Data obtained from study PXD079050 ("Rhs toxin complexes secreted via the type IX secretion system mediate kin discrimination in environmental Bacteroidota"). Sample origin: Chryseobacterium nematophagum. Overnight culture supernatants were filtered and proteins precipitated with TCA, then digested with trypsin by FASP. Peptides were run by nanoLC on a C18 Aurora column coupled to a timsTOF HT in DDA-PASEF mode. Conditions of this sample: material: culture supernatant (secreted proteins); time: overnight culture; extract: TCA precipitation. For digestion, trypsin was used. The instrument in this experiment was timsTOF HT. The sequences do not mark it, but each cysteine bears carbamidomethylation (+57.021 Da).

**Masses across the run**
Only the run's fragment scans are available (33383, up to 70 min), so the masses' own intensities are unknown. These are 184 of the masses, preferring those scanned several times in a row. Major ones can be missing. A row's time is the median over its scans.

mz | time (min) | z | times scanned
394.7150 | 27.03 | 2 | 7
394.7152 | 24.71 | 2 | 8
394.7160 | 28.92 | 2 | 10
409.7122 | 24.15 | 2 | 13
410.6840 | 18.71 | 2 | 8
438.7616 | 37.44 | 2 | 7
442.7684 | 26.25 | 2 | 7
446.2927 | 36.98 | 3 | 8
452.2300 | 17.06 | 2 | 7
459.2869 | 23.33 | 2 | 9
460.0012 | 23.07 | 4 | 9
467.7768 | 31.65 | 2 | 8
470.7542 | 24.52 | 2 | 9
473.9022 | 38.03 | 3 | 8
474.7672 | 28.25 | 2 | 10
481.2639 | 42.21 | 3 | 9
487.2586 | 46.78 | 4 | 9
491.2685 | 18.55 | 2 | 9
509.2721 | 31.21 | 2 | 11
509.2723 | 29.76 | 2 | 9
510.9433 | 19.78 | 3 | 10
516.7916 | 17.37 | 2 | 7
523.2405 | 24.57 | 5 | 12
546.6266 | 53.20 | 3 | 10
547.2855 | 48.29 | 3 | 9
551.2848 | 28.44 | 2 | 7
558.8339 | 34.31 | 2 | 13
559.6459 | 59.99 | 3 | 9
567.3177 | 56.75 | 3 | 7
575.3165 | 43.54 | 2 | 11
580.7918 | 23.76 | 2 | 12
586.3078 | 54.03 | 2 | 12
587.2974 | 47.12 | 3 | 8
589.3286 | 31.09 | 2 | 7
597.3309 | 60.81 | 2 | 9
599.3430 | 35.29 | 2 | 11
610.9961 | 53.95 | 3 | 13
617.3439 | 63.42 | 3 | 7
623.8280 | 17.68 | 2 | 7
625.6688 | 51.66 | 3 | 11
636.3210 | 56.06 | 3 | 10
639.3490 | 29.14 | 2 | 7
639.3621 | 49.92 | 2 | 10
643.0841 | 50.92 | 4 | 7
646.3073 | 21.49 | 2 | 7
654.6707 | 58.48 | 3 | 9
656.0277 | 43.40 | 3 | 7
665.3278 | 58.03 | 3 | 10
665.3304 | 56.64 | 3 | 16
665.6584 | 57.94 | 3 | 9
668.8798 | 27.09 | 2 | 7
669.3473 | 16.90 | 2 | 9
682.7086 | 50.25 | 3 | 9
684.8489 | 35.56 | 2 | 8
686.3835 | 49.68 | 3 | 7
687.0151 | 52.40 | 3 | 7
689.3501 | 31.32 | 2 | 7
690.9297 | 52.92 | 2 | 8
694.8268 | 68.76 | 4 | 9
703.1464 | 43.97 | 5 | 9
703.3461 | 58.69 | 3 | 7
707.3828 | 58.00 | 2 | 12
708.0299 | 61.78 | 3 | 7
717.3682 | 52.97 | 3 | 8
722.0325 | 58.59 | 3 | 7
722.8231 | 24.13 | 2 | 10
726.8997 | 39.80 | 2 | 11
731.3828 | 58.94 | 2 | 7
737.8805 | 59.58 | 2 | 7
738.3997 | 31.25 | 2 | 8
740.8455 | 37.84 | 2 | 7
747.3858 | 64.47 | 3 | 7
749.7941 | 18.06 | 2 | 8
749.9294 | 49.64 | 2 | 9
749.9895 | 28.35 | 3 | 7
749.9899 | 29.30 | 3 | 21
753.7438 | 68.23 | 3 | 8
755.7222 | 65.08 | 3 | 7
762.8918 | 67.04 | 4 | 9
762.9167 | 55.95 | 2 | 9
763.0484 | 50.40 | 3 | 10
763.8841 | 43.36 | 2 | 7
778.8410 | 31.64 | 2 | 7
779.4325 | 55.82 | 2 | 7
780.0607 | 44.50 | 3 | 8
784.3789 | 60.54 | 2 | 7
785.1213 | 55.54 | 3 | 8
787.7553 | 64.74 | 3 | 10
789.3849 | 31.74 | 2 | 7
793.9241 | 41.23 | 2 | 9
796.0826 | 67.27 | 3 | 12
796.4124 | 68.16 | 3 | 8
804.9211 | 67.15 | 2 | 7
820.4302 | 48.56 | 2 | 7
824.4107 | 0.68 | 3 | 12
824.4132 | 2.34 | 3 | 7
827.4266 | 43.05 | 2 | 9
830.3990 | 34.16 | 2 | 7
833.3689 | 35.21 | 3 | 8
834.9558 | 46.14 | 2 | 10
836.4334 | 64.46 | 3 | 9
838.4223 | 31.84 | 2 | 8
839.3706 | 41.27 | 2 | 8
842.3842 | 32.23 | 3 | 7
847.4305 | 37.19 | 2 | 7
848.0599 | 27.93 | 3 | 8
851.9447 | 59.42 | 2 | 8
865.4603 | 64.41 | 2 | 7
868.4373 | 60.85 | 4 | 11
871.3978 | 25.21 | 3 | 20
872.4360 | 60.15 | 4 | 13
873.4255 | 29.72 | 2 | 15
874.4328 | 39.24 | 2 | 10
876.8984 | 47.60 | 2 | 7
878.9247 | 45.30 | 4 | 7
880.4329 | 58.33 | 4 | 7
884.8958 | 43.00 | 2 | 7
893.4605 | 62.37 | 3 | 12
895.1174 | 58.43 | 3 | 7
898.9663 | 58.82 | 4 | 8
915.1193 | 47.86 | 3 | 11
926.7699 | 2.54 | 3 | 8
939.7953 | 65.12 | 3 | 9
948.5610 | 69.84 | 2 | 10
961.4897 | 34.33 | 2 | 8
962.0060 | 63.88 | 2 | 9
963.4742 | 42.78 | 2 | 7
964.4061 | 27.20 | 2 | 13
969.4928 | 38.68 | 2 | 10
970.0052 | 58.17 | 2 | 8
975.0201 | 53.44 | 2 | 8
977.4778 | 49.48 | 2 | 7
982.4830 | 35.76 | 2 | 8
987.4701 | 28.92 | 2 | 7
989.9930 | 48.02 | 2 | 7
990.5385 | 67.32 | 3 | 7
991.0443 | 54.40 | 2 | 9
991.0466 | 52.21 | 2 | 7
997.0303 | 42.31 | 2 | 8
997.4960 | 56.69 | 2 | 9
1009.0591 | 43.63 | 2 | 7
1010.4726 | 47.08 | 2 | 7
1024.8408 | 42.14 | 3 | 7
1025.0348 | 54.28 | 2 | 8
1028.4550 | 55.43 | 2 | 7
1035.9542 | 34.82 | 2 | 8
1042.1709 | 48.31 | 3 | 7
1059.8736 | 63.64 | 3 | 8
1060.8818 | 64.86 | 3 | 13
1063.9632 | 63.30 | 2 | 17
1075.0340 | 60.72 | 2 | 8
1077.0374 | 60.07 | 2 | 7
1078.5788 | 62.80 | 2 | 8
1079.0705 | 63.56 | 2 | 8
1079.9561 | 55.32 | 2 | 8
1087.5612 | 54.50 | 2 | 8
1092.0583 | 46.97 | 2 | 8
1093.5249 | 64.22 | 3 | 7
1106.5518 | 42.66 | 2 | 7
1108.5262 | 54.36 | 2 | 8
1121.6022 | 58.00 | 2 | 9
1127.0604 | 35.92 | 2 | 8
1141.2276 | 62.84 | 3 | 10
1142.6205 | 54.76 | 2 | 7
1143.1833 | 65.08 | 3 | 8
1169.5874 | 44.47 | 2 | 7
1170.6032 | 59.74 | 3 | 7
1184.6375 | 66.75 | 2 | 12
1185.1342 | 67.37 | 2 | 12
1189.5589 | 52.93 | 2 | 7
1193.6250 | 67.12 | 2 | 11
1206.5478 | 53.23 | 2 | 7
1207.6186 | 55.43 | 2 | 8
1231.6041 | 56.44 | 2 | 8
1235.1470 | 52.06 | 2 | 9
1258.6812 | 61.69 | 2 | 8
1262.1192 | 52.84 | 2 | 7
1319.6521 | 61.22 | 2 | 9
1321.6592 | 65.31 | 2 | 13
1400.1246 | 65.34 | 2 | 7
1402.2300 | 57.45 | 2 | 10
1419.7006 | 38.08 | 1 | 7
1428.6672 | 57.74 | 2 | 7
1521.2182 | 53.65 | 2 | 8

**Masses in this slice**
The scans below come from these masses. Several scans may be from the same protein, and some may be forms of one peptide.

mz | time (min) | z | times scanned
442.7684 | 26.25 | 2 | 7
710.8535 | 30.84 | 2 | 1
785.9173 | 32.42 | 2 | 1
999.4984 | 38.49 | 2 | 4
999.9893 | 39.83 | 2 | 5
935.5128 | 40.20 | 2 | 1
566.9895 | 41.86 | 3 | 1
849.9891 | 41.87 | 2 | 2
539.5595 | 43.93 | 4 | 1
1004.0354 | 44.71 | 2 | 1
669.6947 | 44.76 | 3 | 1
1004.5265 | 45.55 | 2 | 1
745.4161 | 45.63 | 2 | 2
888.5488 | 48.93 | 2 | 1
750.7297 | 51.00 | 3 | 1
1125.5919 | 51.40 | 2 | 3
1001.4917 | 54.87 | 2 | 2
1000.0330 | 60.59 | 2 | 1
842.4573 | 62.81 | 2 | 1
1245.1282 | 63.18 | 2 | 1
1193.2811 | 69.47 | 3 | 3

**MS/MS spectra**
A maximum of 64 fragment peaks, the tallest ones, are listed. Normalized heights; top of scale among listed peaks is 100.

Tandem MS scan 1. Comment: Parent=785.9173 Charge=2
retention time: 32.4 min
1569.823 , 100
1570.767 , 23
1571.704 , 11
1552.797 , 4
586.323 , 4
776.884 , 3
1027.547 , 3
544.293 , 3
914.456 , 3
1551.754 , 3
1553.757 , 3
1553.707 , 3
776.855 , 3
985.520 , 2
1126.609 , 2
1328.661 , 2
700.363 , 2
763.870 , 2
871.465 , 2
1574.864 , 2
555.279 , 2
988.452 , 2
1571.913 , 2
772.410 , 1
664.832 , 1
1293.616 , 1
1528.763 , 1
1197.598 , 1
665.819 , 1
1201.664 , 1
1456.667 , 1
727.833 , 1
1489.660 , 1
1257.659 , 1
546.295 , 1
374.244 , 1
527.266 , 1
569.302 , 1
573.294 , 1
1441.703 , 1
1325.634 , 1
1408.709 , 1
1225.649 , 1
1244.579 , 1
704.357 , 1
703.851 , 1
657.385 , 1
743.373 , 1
Best match: KANMVLDVNPDQVK
Estimated probability: 99%
Alternative assignments: none close
Fragment annotation: 374.244 is y3; 527.266 is b5-NH3; 544.293 is b5; 569.302 is y5-NH3; 586.323 is y5; 657.385 is b6; 700.363 is y6; 703.851 is b13-H2O 2+; 704.357 is b13-NH3 2+; 772.410 is b7; 871.465 is b8; 914.456 is y8; 985.520 is b9; 1027.547 is y9; 1126.609 is y10; 1197.598 is b11; 1257.659 is y11; 1325.634 is b12

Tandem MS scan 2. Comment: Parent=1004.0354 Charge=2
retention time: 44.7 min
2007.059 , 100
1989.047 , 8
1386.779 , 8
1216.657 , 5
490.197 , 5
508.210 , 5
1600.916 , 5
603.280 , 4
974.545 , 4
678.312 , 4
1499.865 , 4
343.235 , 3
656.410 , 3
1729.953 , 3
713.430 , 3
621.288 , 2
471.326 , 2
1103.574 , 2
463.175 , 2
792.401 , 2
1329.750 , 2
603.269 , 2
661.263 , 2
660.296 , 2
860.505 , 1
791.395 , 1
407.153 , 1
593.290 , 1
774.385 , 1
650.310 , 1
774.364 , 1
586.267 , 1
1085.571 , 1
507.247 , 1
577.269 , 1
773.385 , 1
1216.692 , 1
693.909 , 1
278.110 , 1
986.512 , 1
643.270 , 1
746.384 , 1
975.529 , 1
Best match: NYETIGILENFGGQKPVK
Estimated probability: 99%
Alternative assignments: none close
Fragment annotation: 278.110 is b2; 343.235 is y3; 407.153 is b3; 471.326 is y4; 490.197 is b4-H2O; 507.247 is YETI internal; 508.210 is b4; 593.290 is a5; 603.280 is b5-H2O; 621.288 is b5; 656.410 is y6; 660.296 is b6-H2O; 678.312 is b6; 713.430 is y7; 773.385 is b7-H2O; 774.364 is b7-NH3; 791.395 is b7; 860.505 is y8; 974.545 is y9; 1085.571 is y10-H2O; 1103.574 is y10; 1216.657 is y11; 1329.750 is y12; 1386.779 is y13; 1499.865 is y14; 1600.916 is y15; 1729.953 is y16; 2007.059 is precursor

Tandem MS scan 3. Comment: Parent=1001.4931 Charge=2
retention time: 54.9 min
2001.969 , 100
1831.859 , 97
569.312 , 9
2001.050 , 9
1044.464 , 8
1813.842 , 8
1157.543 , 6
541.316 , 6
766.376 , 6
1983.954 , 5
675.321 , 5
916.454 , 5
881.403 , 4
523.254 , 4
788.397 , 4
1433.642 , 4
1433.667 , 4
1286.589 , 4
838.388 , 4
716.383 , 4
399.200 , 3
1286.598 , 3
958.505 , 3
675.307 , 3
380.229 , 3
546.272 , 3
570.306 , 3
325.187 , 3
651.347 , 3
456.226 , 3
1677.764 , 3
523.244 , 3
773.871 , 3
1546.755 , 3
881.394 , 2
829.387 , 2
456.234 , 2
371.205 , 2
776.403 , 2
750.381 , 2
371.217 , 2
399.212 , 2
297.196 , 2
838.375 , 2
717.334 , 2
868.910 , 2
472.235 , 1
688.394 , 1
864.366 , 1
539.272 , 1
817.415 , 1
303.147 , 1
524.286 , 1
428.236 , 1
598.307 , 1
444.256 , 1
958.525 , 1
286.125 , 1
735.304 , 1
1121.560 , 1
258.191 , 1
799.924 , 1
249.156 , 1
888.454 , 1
Best match: GLPGMIFEIYDDKDNFK
Estimated probability: 99%
Alternative assignments: none close
Fragment annotation: 286.125 is PGM internal; 325.187 is b4; 428.236 is a5; 456.226 is b5; 523.254 is y4; 541.316 is a6; 546.272 is PGMIF internal; 569.312 is b6; 651.347 is y5; 675.321 is PGMIFE internal; 716.383 is b7; 717.334 is y11 2+; 766.376 is y6; 773.871 is y12 2+; 864.366 is y7-NH3; 881.403 is y7; 958.505 is b9; 1044.464 is y8; 1121.560 is b10; 1157.543 is y9; 1286.589 is y10; 1433.667 is y11; 1546.755 is y12; 1677.764 is y13; 1813.842 is y15-H2O; 1831.859 is y15; 2001.969 is precursor

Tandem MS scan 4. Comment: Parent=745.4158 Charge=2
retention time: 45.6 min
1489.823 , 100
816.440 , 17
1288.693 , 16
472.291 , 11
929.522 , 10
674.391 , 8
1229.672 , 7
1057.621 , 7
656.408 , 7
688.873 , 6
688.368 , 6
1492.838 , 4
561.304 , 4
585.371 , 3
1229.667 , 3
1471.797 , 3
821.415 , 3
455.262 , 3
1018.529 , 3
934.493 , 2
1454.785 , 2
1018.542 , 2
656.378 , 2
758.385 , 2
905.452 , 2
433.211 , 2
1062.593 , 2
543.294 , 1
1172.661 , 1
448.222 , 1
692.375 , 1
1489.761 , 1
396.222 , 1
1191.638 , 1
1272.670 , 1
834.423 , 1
Best match: ISPEKLEQLFER picked at isotope +1
Estimated probability: 90%
Alternative assignments: none close
Fragment annotation: 688.368 is y11 2+; 688.873 is y11 2+ M+1; 692.375 is y5; 821.415 is y6; 934.493 is y7; 1062.593 is y8; 1191.638 is y9; 1288.693 is y10

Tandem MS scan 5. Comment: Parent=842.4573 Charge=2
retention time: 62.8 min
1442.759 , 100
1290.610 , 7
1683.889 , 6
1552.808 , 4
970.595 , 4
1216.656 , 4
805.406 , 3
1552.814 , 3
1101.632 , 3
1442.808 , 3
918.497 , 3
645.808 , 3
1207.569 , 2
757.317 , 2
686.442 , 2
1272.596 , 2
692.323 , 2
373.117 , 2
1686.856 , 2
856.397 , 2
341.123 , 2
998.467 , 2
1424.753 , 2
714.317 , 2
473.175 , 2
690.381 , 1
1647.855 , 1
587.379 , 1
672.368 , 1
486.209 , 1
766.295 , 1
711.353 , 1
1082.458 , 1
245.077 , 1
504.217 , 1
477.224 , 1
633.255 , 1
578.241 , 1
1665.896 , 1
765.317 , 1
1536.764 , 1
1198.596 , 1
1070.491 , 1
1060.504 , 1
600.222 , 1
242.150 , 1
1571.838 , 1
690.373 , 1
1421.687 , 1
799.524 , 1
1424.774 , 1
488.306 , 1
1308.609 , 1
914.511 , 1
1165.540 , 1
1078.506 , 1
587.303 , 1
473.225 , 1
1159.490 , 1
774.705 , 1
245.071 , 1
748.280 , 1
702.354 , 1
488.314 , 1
Best match: IQPEDMGNLVVDILK
Estimated probability: 99%
Alternative assignments: none close
Fragment annotation: 242.150 is b2; 245.077 is ED internal; 488.306 is y4; 587.379 is y5; 686.442 is y6; 714.317 is b6; 799.524 is y7; 970.595 is y9; 998.467 is b9; 1101.632 is y10; 1216.656 is y11; 1424.753 is y13-H2O; 1442.759 is y13; 1552.808 is y14-H2O

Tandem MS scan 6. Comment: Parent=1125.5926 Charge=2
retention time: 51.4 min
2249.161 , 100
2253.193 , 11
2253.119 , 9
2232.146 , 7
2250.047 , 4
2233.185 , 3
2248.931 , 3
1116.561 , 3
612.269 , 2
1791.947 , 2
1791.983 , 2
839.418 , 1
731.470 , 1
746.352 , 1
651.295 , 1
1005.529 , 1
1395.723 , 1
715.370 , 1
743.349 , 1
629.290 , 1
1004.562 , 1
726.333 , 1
Best match: EITDNGILAEYHYSGLLLTK
Estimated probability: 60%
Alternative assignments: other (40%)
Fragment annotation: 612.269 is b6-H2O; 726.333 is b7-NH3; 731.470 is y7; 743.349 is b7; 839.418 is b8-NH3; 1116.561 is precursor-H2O 2+; 1791.947 is y16

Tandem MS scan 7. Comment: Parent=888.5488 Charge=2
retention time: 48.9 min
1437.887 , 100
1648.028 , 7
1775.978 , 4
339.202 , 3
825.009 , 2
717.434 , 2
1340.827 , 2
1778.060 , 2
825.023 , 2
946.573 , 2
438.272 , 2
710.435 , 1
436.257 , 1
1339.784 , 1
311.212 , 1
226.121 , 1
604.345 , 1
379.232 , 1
Best match: GAPIPPAILGPQLLYKK
Estimated probability: 99%
Alternative assignments: none close
Fragment annotation: 226.121 is b3; 339.202 is b4; 379.232 is APIP internal; 436.257 is b5; 438.272 is y3; 604.345 is b7; 717.434 is b8; 946.573 is y8; 1340.827 is y12; 1437.887 is y13; 1648.028 is y15

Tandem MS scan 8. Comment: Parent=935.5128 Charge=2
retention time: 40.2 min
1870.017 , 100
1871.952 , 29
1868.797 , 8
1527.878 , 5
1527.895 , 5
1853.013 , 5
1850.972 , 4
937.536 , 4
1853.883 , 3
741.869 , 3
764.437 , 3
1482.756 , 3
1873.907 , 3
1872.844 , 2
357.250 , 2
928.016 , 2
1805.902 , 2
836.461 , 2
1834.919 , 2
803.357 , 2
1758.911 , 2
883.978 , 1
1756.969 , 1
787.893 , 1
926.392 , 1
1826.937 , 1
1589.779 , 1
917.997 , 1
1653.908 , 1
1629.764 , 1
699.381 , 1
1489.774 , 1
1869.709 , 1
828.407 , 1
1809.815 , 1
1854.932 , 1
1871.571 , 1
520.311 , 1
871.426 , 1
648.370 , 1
Best match: NNNPIEIDKAIQYPIK
Estimated probability: 90%
Alternative assignments: none close
Fragment annotation: 357.250 is y3; 520.311 is y4; 648.370 is y5; 764.437 is y13 2+; 1527.878 is y13

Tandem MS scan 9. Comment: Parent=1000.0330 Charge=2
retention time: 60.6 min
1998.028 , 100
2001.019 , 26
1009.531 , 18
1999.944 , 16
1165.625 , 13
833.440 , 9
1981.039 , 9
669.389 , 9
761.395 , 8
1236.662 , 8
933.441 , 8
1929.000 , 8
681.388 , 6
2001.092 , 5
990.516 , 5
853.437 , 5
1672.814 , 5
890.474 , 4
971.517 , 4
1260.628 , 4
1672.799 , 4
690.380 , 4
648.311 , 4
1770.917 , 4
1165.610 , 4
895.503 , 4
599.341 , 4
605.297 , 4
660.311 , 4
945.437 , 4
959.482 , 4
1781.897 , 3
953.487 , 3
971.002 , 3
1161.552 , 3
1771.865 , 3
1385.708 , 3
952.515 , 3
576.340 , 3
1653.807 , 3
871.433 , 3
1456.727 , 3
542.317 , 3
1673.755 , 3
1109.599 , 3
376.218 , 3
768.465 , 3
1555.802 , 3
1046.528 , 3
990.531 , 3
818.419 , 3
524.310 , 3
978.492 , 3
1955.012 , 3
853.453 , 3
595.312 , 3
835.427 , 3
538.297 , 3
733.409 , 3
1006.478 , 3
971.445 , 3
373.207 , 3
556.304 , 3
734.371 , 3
Best match: not identified
Some peaks fit a peptide that may have been co-isolated: LLVSEGYAGVGVYNLSTGAK (2+), giving 376.218 is y4; 542.317 is b5; 599.341 is b6; 690.380 is y7; 833.440 is b8; 853.437 is y8; 952.515 is y9; 1009.531 is y10; 1165.625 is y12; 1236.662 is y13; 1672.814 is y17

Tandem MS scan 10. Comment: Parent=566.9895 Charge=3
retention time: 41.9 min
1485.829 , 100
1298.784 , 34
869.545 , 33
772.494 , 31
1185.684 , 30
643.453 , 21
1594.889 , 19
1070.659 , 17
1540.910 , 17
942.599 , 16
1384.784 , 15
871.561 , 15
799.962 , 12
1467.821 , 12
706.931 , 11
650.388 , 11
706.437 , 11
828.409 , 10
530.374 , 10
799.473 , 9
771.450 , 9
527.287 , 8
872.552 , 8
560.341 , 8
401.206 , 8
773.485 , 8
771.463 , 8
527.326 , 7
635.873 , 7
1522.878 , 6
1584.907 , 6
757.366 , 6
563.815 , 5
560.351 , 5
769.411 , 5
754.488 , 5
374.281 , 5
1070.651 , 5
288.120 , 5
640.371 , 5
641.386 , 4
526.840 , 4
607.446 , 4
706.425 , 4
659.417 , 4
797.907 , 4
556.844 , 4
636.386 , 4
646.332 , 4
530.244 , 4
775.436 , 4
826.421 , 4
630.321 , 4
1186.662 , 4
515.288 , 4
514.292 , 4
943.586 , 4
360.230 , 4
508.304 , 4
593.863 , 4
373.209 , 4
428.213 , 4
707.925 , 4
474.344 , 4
Best match: TGEILDQAVELGVVKK
Estimated probability: 90%
Alternative assignments: none close
Fragment annotation: 288.120 is b3; 373.209 is a4; 374.281 is y3; 401.206 is b4; 428.213 is LDQA internal; 514.292 is b5; 527.326 is y10-NH3 2+; 530.374 is y5; 641.386 is y12-NH3 2+; 643.453 is y6; 706.425 is y13 2+; 754.488 is y7-H2O; 757.366 is b7; 772.494 is y7; 799.473 is y15 2+; 828.409 is b8; 871.561 is y8; 942.599 is y9; 1070.659 is y10; 1185.684 is y11; 1298.784 is y12; 1522.878 is y14-H2O; 1540.910 is y14

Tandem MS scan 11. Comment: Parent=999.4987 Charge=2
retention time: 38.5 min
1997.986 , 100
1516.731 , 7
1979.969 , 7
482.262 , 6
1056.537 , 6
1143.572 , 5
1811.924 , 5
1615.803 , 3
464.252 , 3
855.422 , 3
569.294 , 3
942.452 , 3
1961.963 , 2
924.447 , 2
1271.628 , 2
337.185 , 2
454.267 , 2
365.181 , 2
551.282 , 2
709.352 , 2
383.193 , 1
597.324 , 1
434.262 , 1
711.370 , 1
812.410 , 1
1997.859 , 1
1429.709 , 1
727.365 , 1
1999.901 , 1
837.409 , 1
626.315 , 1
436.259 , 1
Best match: EGPVVSGTQSPFTNYSVTK
Estimated probability: 99%
Alternative assignments: none close
Fragment annotation: 365.181 is b4-H2O; 383.193 is b4; 434.262 is y4; 454.267 is a5; 464.252 is b5-H2O; 482.262 is b5; 551.282 is b6-H2O; 569.294 is b6; 597.324 is y5; 626.315 is b7; 709.352 is b8-H2O; 711.370 is y6; 727.365 is b8; 812.410 is y7; 837.409 is b9-H2O; 855.422 is b9; 924.447 is b10-H2O; 942.452 is b10; 1056.537 is y9; 1143.572 is y10; 1271.628 is y11; 1429.709 is y13; 1516.731 is y14; 1615.803 is y15; 1811.924 is y17; 1997.986 is precursor

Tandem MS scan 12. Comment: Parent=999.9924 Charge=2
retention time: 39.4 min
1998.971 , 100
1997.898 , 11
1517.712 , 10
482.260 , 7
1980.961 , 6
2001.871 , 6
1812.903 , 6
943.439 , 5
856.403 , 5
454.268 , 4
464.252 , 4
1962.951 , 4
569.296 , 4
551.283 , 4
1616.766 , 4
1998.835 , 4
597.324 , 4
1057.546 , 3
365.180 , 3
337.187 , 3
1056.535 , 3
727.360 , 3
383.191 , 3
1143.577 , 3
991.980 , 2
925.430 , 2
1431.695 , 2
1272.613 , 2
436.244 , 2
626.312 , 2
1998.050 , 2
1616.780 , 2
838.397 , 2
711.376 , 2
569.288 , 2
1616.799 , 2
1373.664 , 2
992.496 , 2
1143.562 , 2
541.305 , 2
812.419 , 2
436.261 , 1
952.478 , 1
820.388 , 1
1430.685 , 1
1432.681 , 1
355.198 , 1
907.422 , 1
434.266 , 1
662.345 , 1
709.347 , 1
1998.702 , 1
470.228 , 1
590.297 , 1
Relative to scan 11, the neutral mass is about 0.99 Da heavier. Recurring here: scan 11's b7, b8, y4, y5, y6, y7, y9 and y10. Moved by the same mass: that scan's b9 to 856.403, b10 to 943.439, y11 to 1272.613, y13 to 1430.685, y14 to 1517.712.
Best match: EGPVVSGTQ[+0.9840]SPFTNYSVTK
Estimated probability: 99%
Alternative assignments: none close
Fragment annotation: 355.198 is a4; 365.180 is b4-H2O; 383.191 is b4; 434.266 is y4; 454.268 is a5; 464.252 is b5-H2O; 482.260 is b5; 551.283 is b6-H2O; 569.296 is b6; 597.324 is y5; 626.312 is b7; 709.347 is b8-H2O; 711.376 is y6; 727.360 is b8; 812.419 is y7; 838.397 is b9-H2O; 856.403 is b9; 925.430 is b10-H2O; 943.439 is b10; 1056.535 is y9; 1057.546 is y9 M+1; 1143.562 is y10; 1272.613 is y11; 1373.664 is y12; 1430.685 is y13; 1517.712 is y14; 1616.780 is y15; 1812.903 is y17; 1998.971 is precursor

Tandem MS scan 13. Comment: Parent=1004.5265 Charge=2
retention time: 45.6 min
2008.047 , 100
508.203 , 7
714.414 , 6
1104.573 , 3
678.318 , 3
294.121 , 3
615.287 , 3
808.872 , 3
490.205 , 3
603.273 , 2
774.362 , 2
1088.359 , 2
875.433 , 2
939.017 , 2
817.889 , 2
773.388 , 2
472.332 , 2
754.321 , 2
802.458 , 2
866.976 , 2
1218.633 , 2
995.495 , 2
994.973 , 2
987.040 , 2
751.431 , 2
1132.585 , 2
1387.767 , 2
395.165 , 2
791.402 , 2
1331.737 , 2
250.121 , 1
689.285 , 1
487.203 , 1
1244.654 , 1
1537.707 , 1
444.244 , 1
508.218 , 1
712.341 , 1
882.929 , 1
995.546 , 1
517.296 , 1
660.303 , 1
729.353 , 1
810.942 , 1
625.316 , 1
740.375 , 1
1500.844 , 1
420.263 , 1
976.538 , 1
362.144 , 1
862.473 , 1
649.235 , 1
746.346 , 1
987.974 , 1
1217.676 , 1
Against scan 2, the neutral mass is about 0.98 Da heavier. Recurring here: scan 2's b4, b6 and b7. Shifted by that mass: scan 2's y7 to 714.414, y10 to 1104.573, y13 to 1387.767, y14 to 1500.844.
Best match: NYETIGILENFGGQ[+0.9840]KPVK
Estimated probability: 80%
Alternative assignments: other (20%)
Fragment annotation: 250.121 is a2; 508.203 is b4; 603.273 is b5-H2O; 660.303 is b6-H2O; 678.318 is b6; 714.414 is y7; 773.388 is b7-H2O; 774.362 is b7-NH3; 791.402 is b7; 1104.573 is y10; 1217.676 is y11; 1387.767 is y13; 1500.844 is y14; 1537.707 is b14; 2008.047 is precursor

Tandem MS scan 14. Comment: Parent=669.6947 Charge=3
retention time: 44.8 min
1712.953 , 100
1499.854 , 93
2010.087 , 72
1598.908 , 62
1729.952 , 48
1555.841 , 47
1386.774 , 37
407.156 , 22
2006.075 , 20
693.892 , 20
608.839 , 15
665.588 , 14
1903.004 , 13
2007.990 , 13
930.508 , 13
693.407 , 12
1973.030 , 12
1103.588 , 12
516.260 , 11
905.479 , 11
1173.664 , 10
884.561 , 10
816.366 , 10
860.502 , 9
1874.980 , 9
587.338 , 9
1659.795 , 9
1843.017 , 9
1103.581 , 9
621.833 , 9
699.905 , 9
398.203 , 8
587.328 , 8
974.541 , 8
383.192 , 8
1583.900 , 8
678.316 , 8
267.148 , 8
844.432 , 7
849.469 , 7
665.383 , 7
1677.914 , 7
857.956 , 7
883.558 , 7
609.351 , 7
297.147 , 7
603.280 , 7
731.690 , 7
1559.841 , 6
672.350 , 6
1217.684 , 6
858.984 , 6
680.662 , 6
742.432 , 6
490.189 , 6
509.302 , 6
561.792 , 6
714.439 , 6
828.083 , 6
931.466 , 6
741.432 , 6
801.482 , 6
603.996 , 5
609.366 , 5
Same neutral mass as scan 2, at another charge and at about the same time. Recurring here: that scan's b3, b6, y8, y9, y10, y13, y14 and y16.
Best match: NYETIGILENFGGQKPVK
Estimated probability: 99%
Alternative assignments: none close
Fragment annotation: 407.156 is b3; 490.189 is b4-H2O; 603.280 is b5-H2O; 608.839 is y11 2+; 665.383 is y12 2+; 678.316 is b6; 693.892 is y13 2+; 741.432 is y14-H2O 2+; 860.502 is y8; 974.541 is y9; 1103.581 is y10; 1386.774 is y13; 1499.854 is y14; 1583.900 is y15-NH3; 1729.952 is y16; 1874.980 is y17-H2O

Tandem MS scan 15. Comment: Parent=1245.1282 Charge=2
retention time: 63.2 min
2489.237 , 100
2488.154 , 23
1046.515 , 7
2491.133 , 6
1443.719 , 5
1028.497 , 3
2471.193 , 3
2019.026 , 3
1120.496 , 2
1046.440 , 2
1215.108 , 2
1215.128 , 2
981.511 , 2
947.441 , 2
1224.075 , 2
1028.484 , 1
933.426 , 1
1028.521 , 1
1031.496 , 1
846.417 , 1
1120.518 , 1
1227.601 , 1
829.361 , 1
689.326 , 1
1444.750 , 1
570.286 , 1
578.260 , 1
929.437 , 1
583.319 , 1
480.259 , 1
Best match: IGGVENFETVPILGSAEQYFYR
Estimated probability: 60%
Alternative assignments: other (40%)
Fragment annotation: 570.286 is b6; 829.361 is b8-NH3; 929.437 is b9-H2O; 947.441 is b9; 1028.497 is b10-H2O; 1046.515 is b10; 1120.496 is y9; 1443.719 is y12; 2489.237 is precursor

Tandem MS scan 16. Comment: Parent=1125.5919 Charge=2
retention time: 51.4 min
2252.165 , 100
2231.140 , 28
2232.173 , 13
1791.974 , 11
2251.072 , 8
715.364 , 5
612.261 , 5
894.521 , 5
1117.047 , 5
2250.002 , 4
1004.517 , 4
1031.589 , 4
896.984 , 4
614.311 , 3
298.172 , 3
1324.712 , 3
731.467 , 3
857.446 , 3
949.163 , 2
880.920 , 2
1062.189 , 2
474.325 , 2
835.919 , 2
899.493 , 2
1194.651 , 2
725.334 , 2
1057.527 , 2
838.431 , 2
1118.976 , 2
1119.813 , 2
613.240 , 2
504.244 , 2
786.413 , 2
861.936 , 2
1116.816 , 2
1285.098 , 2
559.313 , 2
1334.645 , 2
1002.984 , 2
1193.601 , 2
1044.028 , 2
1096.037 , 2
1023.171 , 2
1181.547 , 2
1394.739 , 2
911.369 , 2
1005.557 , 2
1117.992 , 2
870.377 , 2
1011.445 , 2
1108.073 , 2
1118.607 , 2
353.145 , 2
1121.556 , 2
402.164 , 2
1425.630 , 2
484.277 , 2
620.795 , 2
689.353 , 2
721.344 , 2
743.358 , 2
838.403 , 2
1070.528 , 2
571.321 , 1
Best match: EITDNGILAEYHYSGLLLTK
Estimated probability: 90%
Alternative assignments: none close
Fragment annotation: 474.325 is y4; 612.261 is b6-H2O; 613.240 is b6-NH3; 689.353 is y12-NH3 2+; 715.364 is a7; 725.334 is b7-H2O; 731.467 is y7; 743.358 is b7; 838.431 is b8-H2O; 894.521 is y8; 1004.517 is y18 2+; 1031.589 is y9; 1044.028 is b19-NH3 2+; 1194.651 is y10; 1394.739 is y12; 1791.974 is y16

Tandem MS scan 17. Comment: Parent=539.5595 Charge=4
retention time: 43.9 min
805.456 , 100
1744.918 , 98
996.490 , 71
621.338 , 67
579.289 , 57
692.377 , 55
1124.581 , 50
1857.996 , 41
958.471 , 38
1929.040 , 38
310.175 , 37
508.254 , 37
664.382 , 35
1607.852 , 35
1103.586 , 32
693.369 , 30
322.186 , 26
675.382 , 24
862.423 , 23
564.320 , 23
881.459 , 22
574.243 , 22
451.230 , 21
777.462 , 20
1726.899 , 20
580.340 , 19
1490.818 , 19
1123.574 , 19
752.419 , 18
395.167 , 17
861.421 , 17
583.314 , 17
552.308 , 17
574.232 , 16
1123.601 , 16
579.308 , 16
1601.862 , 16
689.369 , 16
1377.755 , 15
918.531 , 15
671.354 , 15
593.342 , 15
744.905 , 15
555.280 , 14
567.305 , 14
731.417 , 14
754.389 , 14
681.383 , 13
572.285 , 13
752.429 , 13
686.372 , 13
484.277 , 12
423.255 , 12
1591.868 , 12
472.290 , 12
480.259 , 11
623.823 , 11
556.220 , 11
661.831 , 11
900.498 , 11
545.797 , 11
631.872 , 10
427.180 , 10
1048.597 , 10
Best match: ILALHEQLLKDESLEIYK
Estimated probability: 99%
Alternative assignments: none close
Fragment annotation: 310.175 is y2; 322.186 is ALH internal; 395.167 is HEQ internal; 423.255 is y3; 451.230 is ALHE internal; 484.277 is EQLL internal; 508.254 is LHEQ internal; 552.308 is y4; 681.383 is y17 3+; 752.419 is y6; 777.462 is a7; 805.456 is b7; 881.459 is y7; 918.531 is b8; 996.490 is y8; 1124.581 is y9; 1490.818 is b13; 1607.852 is y13; 1726.899 is y14-H2O; 1744.918 is y14; 1857.996 is y15; 1929.040 is y16

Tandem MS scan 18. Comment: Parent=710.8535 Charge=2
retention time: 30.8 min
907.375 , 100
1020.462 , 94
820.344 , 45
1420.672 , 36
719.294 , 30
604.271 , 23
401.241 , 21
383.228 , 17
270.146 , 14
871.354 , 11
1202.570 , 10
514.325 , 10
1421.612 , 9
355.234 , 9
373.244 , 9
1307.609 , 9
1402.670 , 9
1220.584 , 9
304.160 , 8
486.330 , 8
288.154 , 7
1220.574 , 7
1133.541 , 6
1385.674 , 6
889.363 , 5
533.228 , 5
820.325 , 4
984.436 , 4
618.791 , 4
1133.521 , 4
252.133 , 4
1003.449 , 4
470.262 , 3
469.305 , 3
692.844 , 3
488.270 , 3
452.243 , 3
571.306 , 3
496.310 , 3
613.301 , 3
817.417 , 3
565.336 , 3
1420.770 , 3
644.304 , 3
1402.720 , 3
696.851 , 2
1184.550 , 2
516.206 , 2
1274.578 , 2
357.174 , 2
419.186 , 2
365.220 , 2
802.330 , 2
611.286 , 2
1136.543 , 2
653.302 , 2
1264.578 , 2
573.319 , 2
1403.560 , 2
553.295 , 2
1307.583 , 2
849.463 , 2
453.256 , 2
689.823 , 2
Best match: ISSILSTDANDER
Estimated probability: 99%
Alternative assignments: none close
Fragment annotation: 270.146 is b3-H2O; 288.154 is b3; 304.160 is y2; 373.244 is a4; 383.228 is b4-H2O; 401.241 is b4; 419.186 is y3; 486.330 is a5; 496.310 is b5-H2O; 514.325 is b5; 516.206 is y4-NH3; 533.228 is y4; 604.271 is y5; 719.294 is y6; 802.330 is y7-H2O; 817.417 is b8; 820.344 is y7; 889.363 is y8-H2O; 907.375 is y8; 1003.449 is y9-NH3; 1020.462 is y9; 1133.541 is y10; 1202.570 is y11-H2O; 1220.574 is y11; 1307.609 is y12

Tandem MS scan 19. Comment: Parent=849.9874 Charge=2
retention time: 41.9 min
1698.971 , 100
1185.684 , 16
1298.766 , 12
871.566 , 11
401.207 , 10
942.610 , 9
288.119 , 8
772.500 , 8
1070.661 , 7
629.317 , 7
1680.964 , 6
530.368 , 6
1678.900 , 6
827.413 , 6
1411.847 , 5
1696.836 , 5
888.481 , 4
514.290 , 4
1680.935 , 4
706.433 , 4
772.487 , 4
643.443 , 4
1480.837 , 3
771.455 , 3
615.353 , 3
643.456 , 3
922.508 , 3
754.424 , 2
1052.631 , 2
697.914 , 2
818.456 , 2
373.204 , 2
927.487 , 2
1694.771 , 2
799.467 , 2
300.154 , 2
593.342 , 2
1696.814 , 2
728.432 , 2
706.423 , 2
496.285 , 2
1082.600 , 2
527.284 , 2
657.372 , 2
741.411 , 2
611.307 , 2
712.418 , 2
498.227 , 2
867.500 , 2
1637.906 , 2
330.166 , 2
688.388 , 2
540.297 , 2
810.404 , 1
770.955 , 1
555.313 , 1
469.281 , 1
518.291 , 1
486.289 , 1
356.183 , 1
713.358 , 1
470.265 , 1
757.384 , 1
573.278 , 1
Same neutral mass as scan 10, in a different charge state and at about the same time. Shared peaks include scan 10's y7, y8, y9, y10, y11, y12, y13 2+ and y15 2+.
Best match: TGEILDQAVELGVVKK
Estimated probability: 99%
Alternative assignments: none close
Fragment annotation: 288.119 is b3; 401.207 is b4; 470.265 is ILDQ internal; 496.285 is b5-H2O; 514.290 is b5; 530.368 is y5; 593.342 is y11 2+; 611.307 is b6-H2O; 629.317 is b6; 643.456 is y6; 697.914 is y13-NH3 2+; 706.433 is y13 2+; 757.384 is b7; 770.955 is y14 2+; 772.487 is y7; 799.467 is y15 2+; 810.404 is b8-H2O; 871.566 is y8; 927.487 is b9; 942.610 is y9; 1052.631 is y10-H2O; 1070.661 is y10; 1185.684 is y11; 1298.766 is y12; 1411.847 is y13; 1698.971 is precursor

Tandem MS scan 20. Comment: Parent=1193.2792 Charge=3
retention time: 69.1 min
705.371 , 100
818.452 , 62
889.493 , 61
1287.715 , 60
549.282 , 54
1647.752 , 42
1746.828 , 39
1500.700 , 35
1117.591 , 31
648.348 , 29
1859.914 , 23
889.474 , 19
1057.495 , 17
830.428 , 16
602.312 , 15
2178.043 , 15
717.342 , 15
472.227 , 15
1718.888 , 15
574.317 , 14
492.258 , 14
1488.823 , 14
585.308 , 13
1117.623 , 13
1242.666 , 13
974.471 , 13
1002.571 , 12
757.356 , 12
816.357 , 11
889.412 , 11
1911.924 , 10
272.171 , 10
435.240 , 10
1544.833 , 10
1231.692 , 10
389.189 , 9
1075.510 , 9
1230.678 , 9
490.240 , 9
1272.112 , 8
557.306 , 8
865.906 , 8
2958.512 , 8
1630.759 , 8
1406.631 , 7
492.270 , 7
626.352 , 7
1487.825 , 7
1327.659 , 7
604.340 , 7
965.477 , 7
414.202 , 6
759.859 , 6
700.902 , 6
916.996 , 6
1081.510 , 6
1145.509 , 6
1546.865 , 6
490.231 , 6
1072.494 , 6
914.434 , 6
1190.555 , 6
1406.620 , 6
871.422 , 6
Best match: GTVMTLGDNSVDNTIEVISSGSLGLDIALGVGGYPR
Estimated probability: 99%
Alternative assignments: none close
Fragment annotation: 272.171 is y2; 389.189 is b4; 435.240 is y3; 472.227 is b5-H2O; 490.231 is b5; 492.258 is y4; 549.282 is y5; 585.308 is b6-H2O; 648.348 is y6; 700.902 is y14 2+; 705.371 is y7; 757.356 is b8-H2O; 818.452 is y8; 889.412 is b9; 889.493 is y9; 1002.571 is y10; 1057.495 is b11-H2O; 1075.510 is b11; 1117.591 is y11; 1190.555 is b12; 1230.678 is y12; 1231.692 is y12 M+1; 1287.715 is y13; 1487.825 is y15; 1500.700 is b15-H2O; 1544.833 is y16; 1630.759 is b16-NH3; 1647.752 is b16; 1718.888 is y18; 1746.828 is b17; 1859.914 is b18; 2178.043 is b22; 2958.512 is y30-NH3

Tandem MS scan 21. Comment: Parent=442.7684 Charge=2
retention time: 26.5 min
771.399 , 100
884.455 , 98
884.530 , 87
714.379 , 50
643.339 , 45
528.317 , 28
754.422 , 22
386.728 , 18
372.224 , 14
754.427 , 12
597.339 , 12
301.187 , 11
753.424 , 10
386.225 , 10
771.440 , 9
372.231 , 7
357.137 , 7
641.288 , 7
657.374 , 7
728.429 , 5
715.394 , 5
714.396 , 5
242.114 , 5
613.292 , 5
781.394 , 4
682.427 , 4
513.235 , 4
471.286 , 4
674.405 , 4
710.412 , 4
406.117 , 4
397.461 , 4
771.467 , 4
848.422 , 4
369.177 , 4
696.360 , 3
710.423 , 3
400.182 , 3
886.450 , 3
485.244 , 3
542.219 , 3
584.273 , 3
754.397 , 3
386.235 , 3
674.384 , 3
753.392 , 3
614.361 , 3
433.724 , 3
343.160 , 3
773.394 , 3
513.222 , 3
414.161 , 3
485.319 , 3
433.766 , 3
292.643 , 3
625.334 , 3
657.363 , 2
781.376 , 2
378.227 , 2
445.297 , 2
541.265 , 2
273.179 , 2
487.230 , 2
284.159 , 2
Best match: none found

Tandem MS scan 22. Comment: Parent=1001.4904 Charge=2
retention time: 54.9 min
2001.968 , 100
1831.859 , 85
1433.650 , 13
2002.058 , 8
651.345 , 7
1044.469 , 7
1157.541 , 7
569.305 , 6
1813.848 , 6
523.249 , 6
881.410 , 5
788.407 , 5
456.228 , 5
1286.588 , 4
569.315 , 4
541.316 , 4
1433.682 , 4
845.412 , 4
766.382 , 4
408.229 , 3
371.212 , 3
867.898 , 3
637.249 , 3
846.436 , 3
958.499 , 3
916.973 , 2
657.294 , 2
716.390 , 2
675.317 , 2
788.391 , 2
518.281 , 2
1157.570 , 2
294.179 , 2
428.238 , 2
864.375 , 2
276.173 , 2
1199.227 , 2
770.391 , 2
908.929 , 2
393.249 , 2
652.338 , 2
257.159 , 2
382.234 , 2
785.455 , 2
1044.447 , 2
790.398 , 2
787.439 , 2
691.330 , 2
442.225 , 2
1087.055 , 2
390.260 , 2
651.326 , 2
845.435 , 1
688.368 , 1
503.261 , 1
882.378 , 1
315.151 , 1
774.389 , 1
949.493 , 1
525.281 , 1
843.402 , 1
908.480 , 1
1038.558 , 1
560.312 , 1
The same precursor as scan 3 and at about the same time. Recurring here: scan 3's y5, y6, y7, y8, y9, y10, y11 and y15.
Best match: GLPGMIFEIYDDKDNFK
Estimated probability: 99%
Alternative assignments: none close
Fragment annotation: 276.173 is y2-H2O; 294.179 is y2; 408.229 is y3; 456.228 is b5; 523.249 is y4; 541.316 is a6; 569.315 is b6; 651.345 is y5; 675.317 is PGMIFE internal; 716.390 is b7; 766.382 is y6; 845.412 is b8; 864.375 is y7-NH3; 867.898 is y14 2+; 881.410 is y7; 958.499 is b9; 1044.469 is y8; 1157.541 is y9; 1286.588 is y10; 1433.650 is y11; 1813.848 is y15-H2O; 1831.859 is y15; 2001.968 is precursor

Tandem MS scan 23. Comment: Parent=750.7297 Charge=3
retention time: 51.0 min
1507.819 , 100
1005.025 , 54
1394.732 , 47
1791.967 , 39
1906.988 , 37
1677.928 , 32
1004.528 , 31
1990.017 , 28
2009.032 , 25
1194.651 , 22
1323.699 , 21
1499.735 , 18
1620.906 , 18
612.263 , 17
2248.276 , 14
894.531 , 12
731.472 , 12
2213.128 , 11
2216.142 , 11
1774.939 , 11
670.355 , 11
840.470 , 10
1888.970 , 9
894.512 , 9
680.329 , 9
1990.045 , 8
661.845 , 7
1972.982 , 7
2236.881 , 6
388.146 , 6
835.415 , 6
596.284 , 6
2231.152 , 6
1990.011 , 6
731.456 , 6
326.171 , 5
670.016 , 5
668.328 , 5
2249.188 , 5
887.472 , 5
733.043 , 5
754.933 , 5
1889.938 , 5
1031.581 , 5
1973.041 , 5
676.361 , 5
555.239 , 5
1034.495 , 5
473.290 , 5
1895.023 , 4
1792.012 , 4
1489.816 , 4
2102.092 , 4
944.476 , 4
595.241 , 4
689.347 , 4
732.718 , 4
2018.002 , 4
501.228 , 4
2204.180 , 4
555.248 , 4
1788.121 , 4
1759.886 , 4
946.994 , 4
Same neutral mass as scan 16, in a different charge state and at about the same time. The peaks in common include scan 16's y7, y8, y9, y10, y12, y16 and y18 2+.
Best match: EITDNGILAEYHYSGLLLTK
Estimated probability: 99%
Alternative assignments: none close
Fragment annotation: 326.171 is b3-H2O; 388.146 is TDNG internal; 555.239 is b5-H2O; 612.263 is b6-H2O; 670.016 is y18 3+; 670.355 is y18 3+ M+1; 731.472 is y7; 887.472 is y16-H2O 2+; 894.531 is y8; 1004.528 is y18 2+; 1005.025 is y18 2+ M+1; 1031.581 is y9; 1194.651 is y10; 1323.699 is y11; 1394.732 is y12; 1489.816 is y13-H2O; 1507.819 is y13; 1620.906 is y14; 1677.928 is y15; 1774.939 is y16-NH3; 1791.967 is y16; 1888.970 is y17-H2O; 1889.938 is b17; 1906.988 is y17; 1990.017 is y18-H2O

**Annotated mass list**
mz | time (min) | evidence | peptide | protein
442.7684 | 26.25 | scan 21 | not assigned | -
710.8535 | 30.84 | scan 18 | ISSILSTDANDER | Uncharacterized protein (A0A3M7LFZ5)
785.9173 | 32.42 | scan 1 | KANMVLDVNPDQVK | GLPGLI family protein (A0A3M7LGK6)
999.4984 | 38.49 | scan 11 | EGPVVSGTQSPFTNYSVTK | Uncharacterized protein (A0A3M7LFZ5)
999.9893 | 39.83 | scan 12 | EGPVVSGTQ[+0.9840]SPFTNYSVTK | Uncharacterized protein (A0A3M7LFZ5)
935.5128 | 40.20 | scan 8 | NNNPIEIDKAIQYPIK | GLPGLI family protein (A0A3M7LGK6)
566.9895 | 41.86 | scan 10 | TGEILDQAVELGVVKK | recA
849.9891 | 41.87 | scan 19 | TGEILDQAVELGVVKK | recA
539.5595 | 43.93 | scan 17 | ILALHEQLLKDESLEIYK | DUF2520 domain-containing protein (A0A3M7LFB7)
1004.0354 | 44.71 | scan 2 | NYETIGILENFGGQKPVK | GLPGLI family protein (A0A3M7LGK6)
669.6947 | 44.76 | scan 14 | NYETIGILENFGGQKPVK | GLPGLI family protein (A0A3M7LGK6)
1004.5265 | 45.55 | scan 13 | NYETIGILENFGGQ[+0.9840]KPVK (uncertain) | GLPGLI family protein (A0A3M7LGK6), if the peptide is right
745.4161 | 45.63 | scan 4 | ISPEKLEQLFER picked at isotope +1 | Phenylacetate-CoA oxygenase (A0A3M7LFX2)
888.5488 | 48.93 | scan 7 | GAPIPPAILGPQLLYKK | Uncharacterized protein (A0A3M7LFZ5)
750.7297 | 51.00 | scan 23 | EITDNGILAEYHYSGLLLTK | Uncharacterized protein (A0A3M7LFZ5)
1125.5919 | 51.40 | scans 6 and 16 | EITDNGILAEYHYSGLLLTK | Uncharacterized protein (A0A3M7LFZ5)
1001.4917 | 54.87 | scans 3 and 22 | GLPGMIFEIYDDKDNFK | GLPGLI family protein (A0A3M7LGK6)
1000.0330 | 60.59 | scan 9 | not assigned | -
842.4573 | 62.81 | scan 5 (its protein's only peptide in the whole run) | IQPEDMGNLVVDILK | SDR family oxidoreductase (A0A3M7LA38) (rests on one peptide)
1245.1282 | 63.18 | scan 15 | IGGVENFETVPILGSAEQYFYR (uncertain) | rlmD, if the peptide is right
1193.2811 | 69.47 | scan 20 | GTVMTLGDNSVDNTIEVISSGSLGLDIALGVGGYPR | recA

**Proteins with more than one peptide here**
- Scans 1, 2, 3, 8, 14 and 22: 4 peptides of GLPGLI family protein (D1632_03885, A0A3M7LGK6). These scans cover residues 45-58, 161-177, 189-206 and 268-283 of its 283 residues. Scan 13 may belong here too.
- Scans 7, 11, 12, 16, 18 and 23: 4 peptides of Uncharacterized protein (D1632_03385, A0A3M7LFZ5). These scans cover residues 49-68, 135-151, 174-192 and 245-257 of its 309 residues. Scan 6 may belong here too.
- Scans 10, 19 and 20: 2 peptides of Protein RecA (recA, A0A3M7L7A2). These scans cover residues 25-60 and 274-289 of its 333 residues.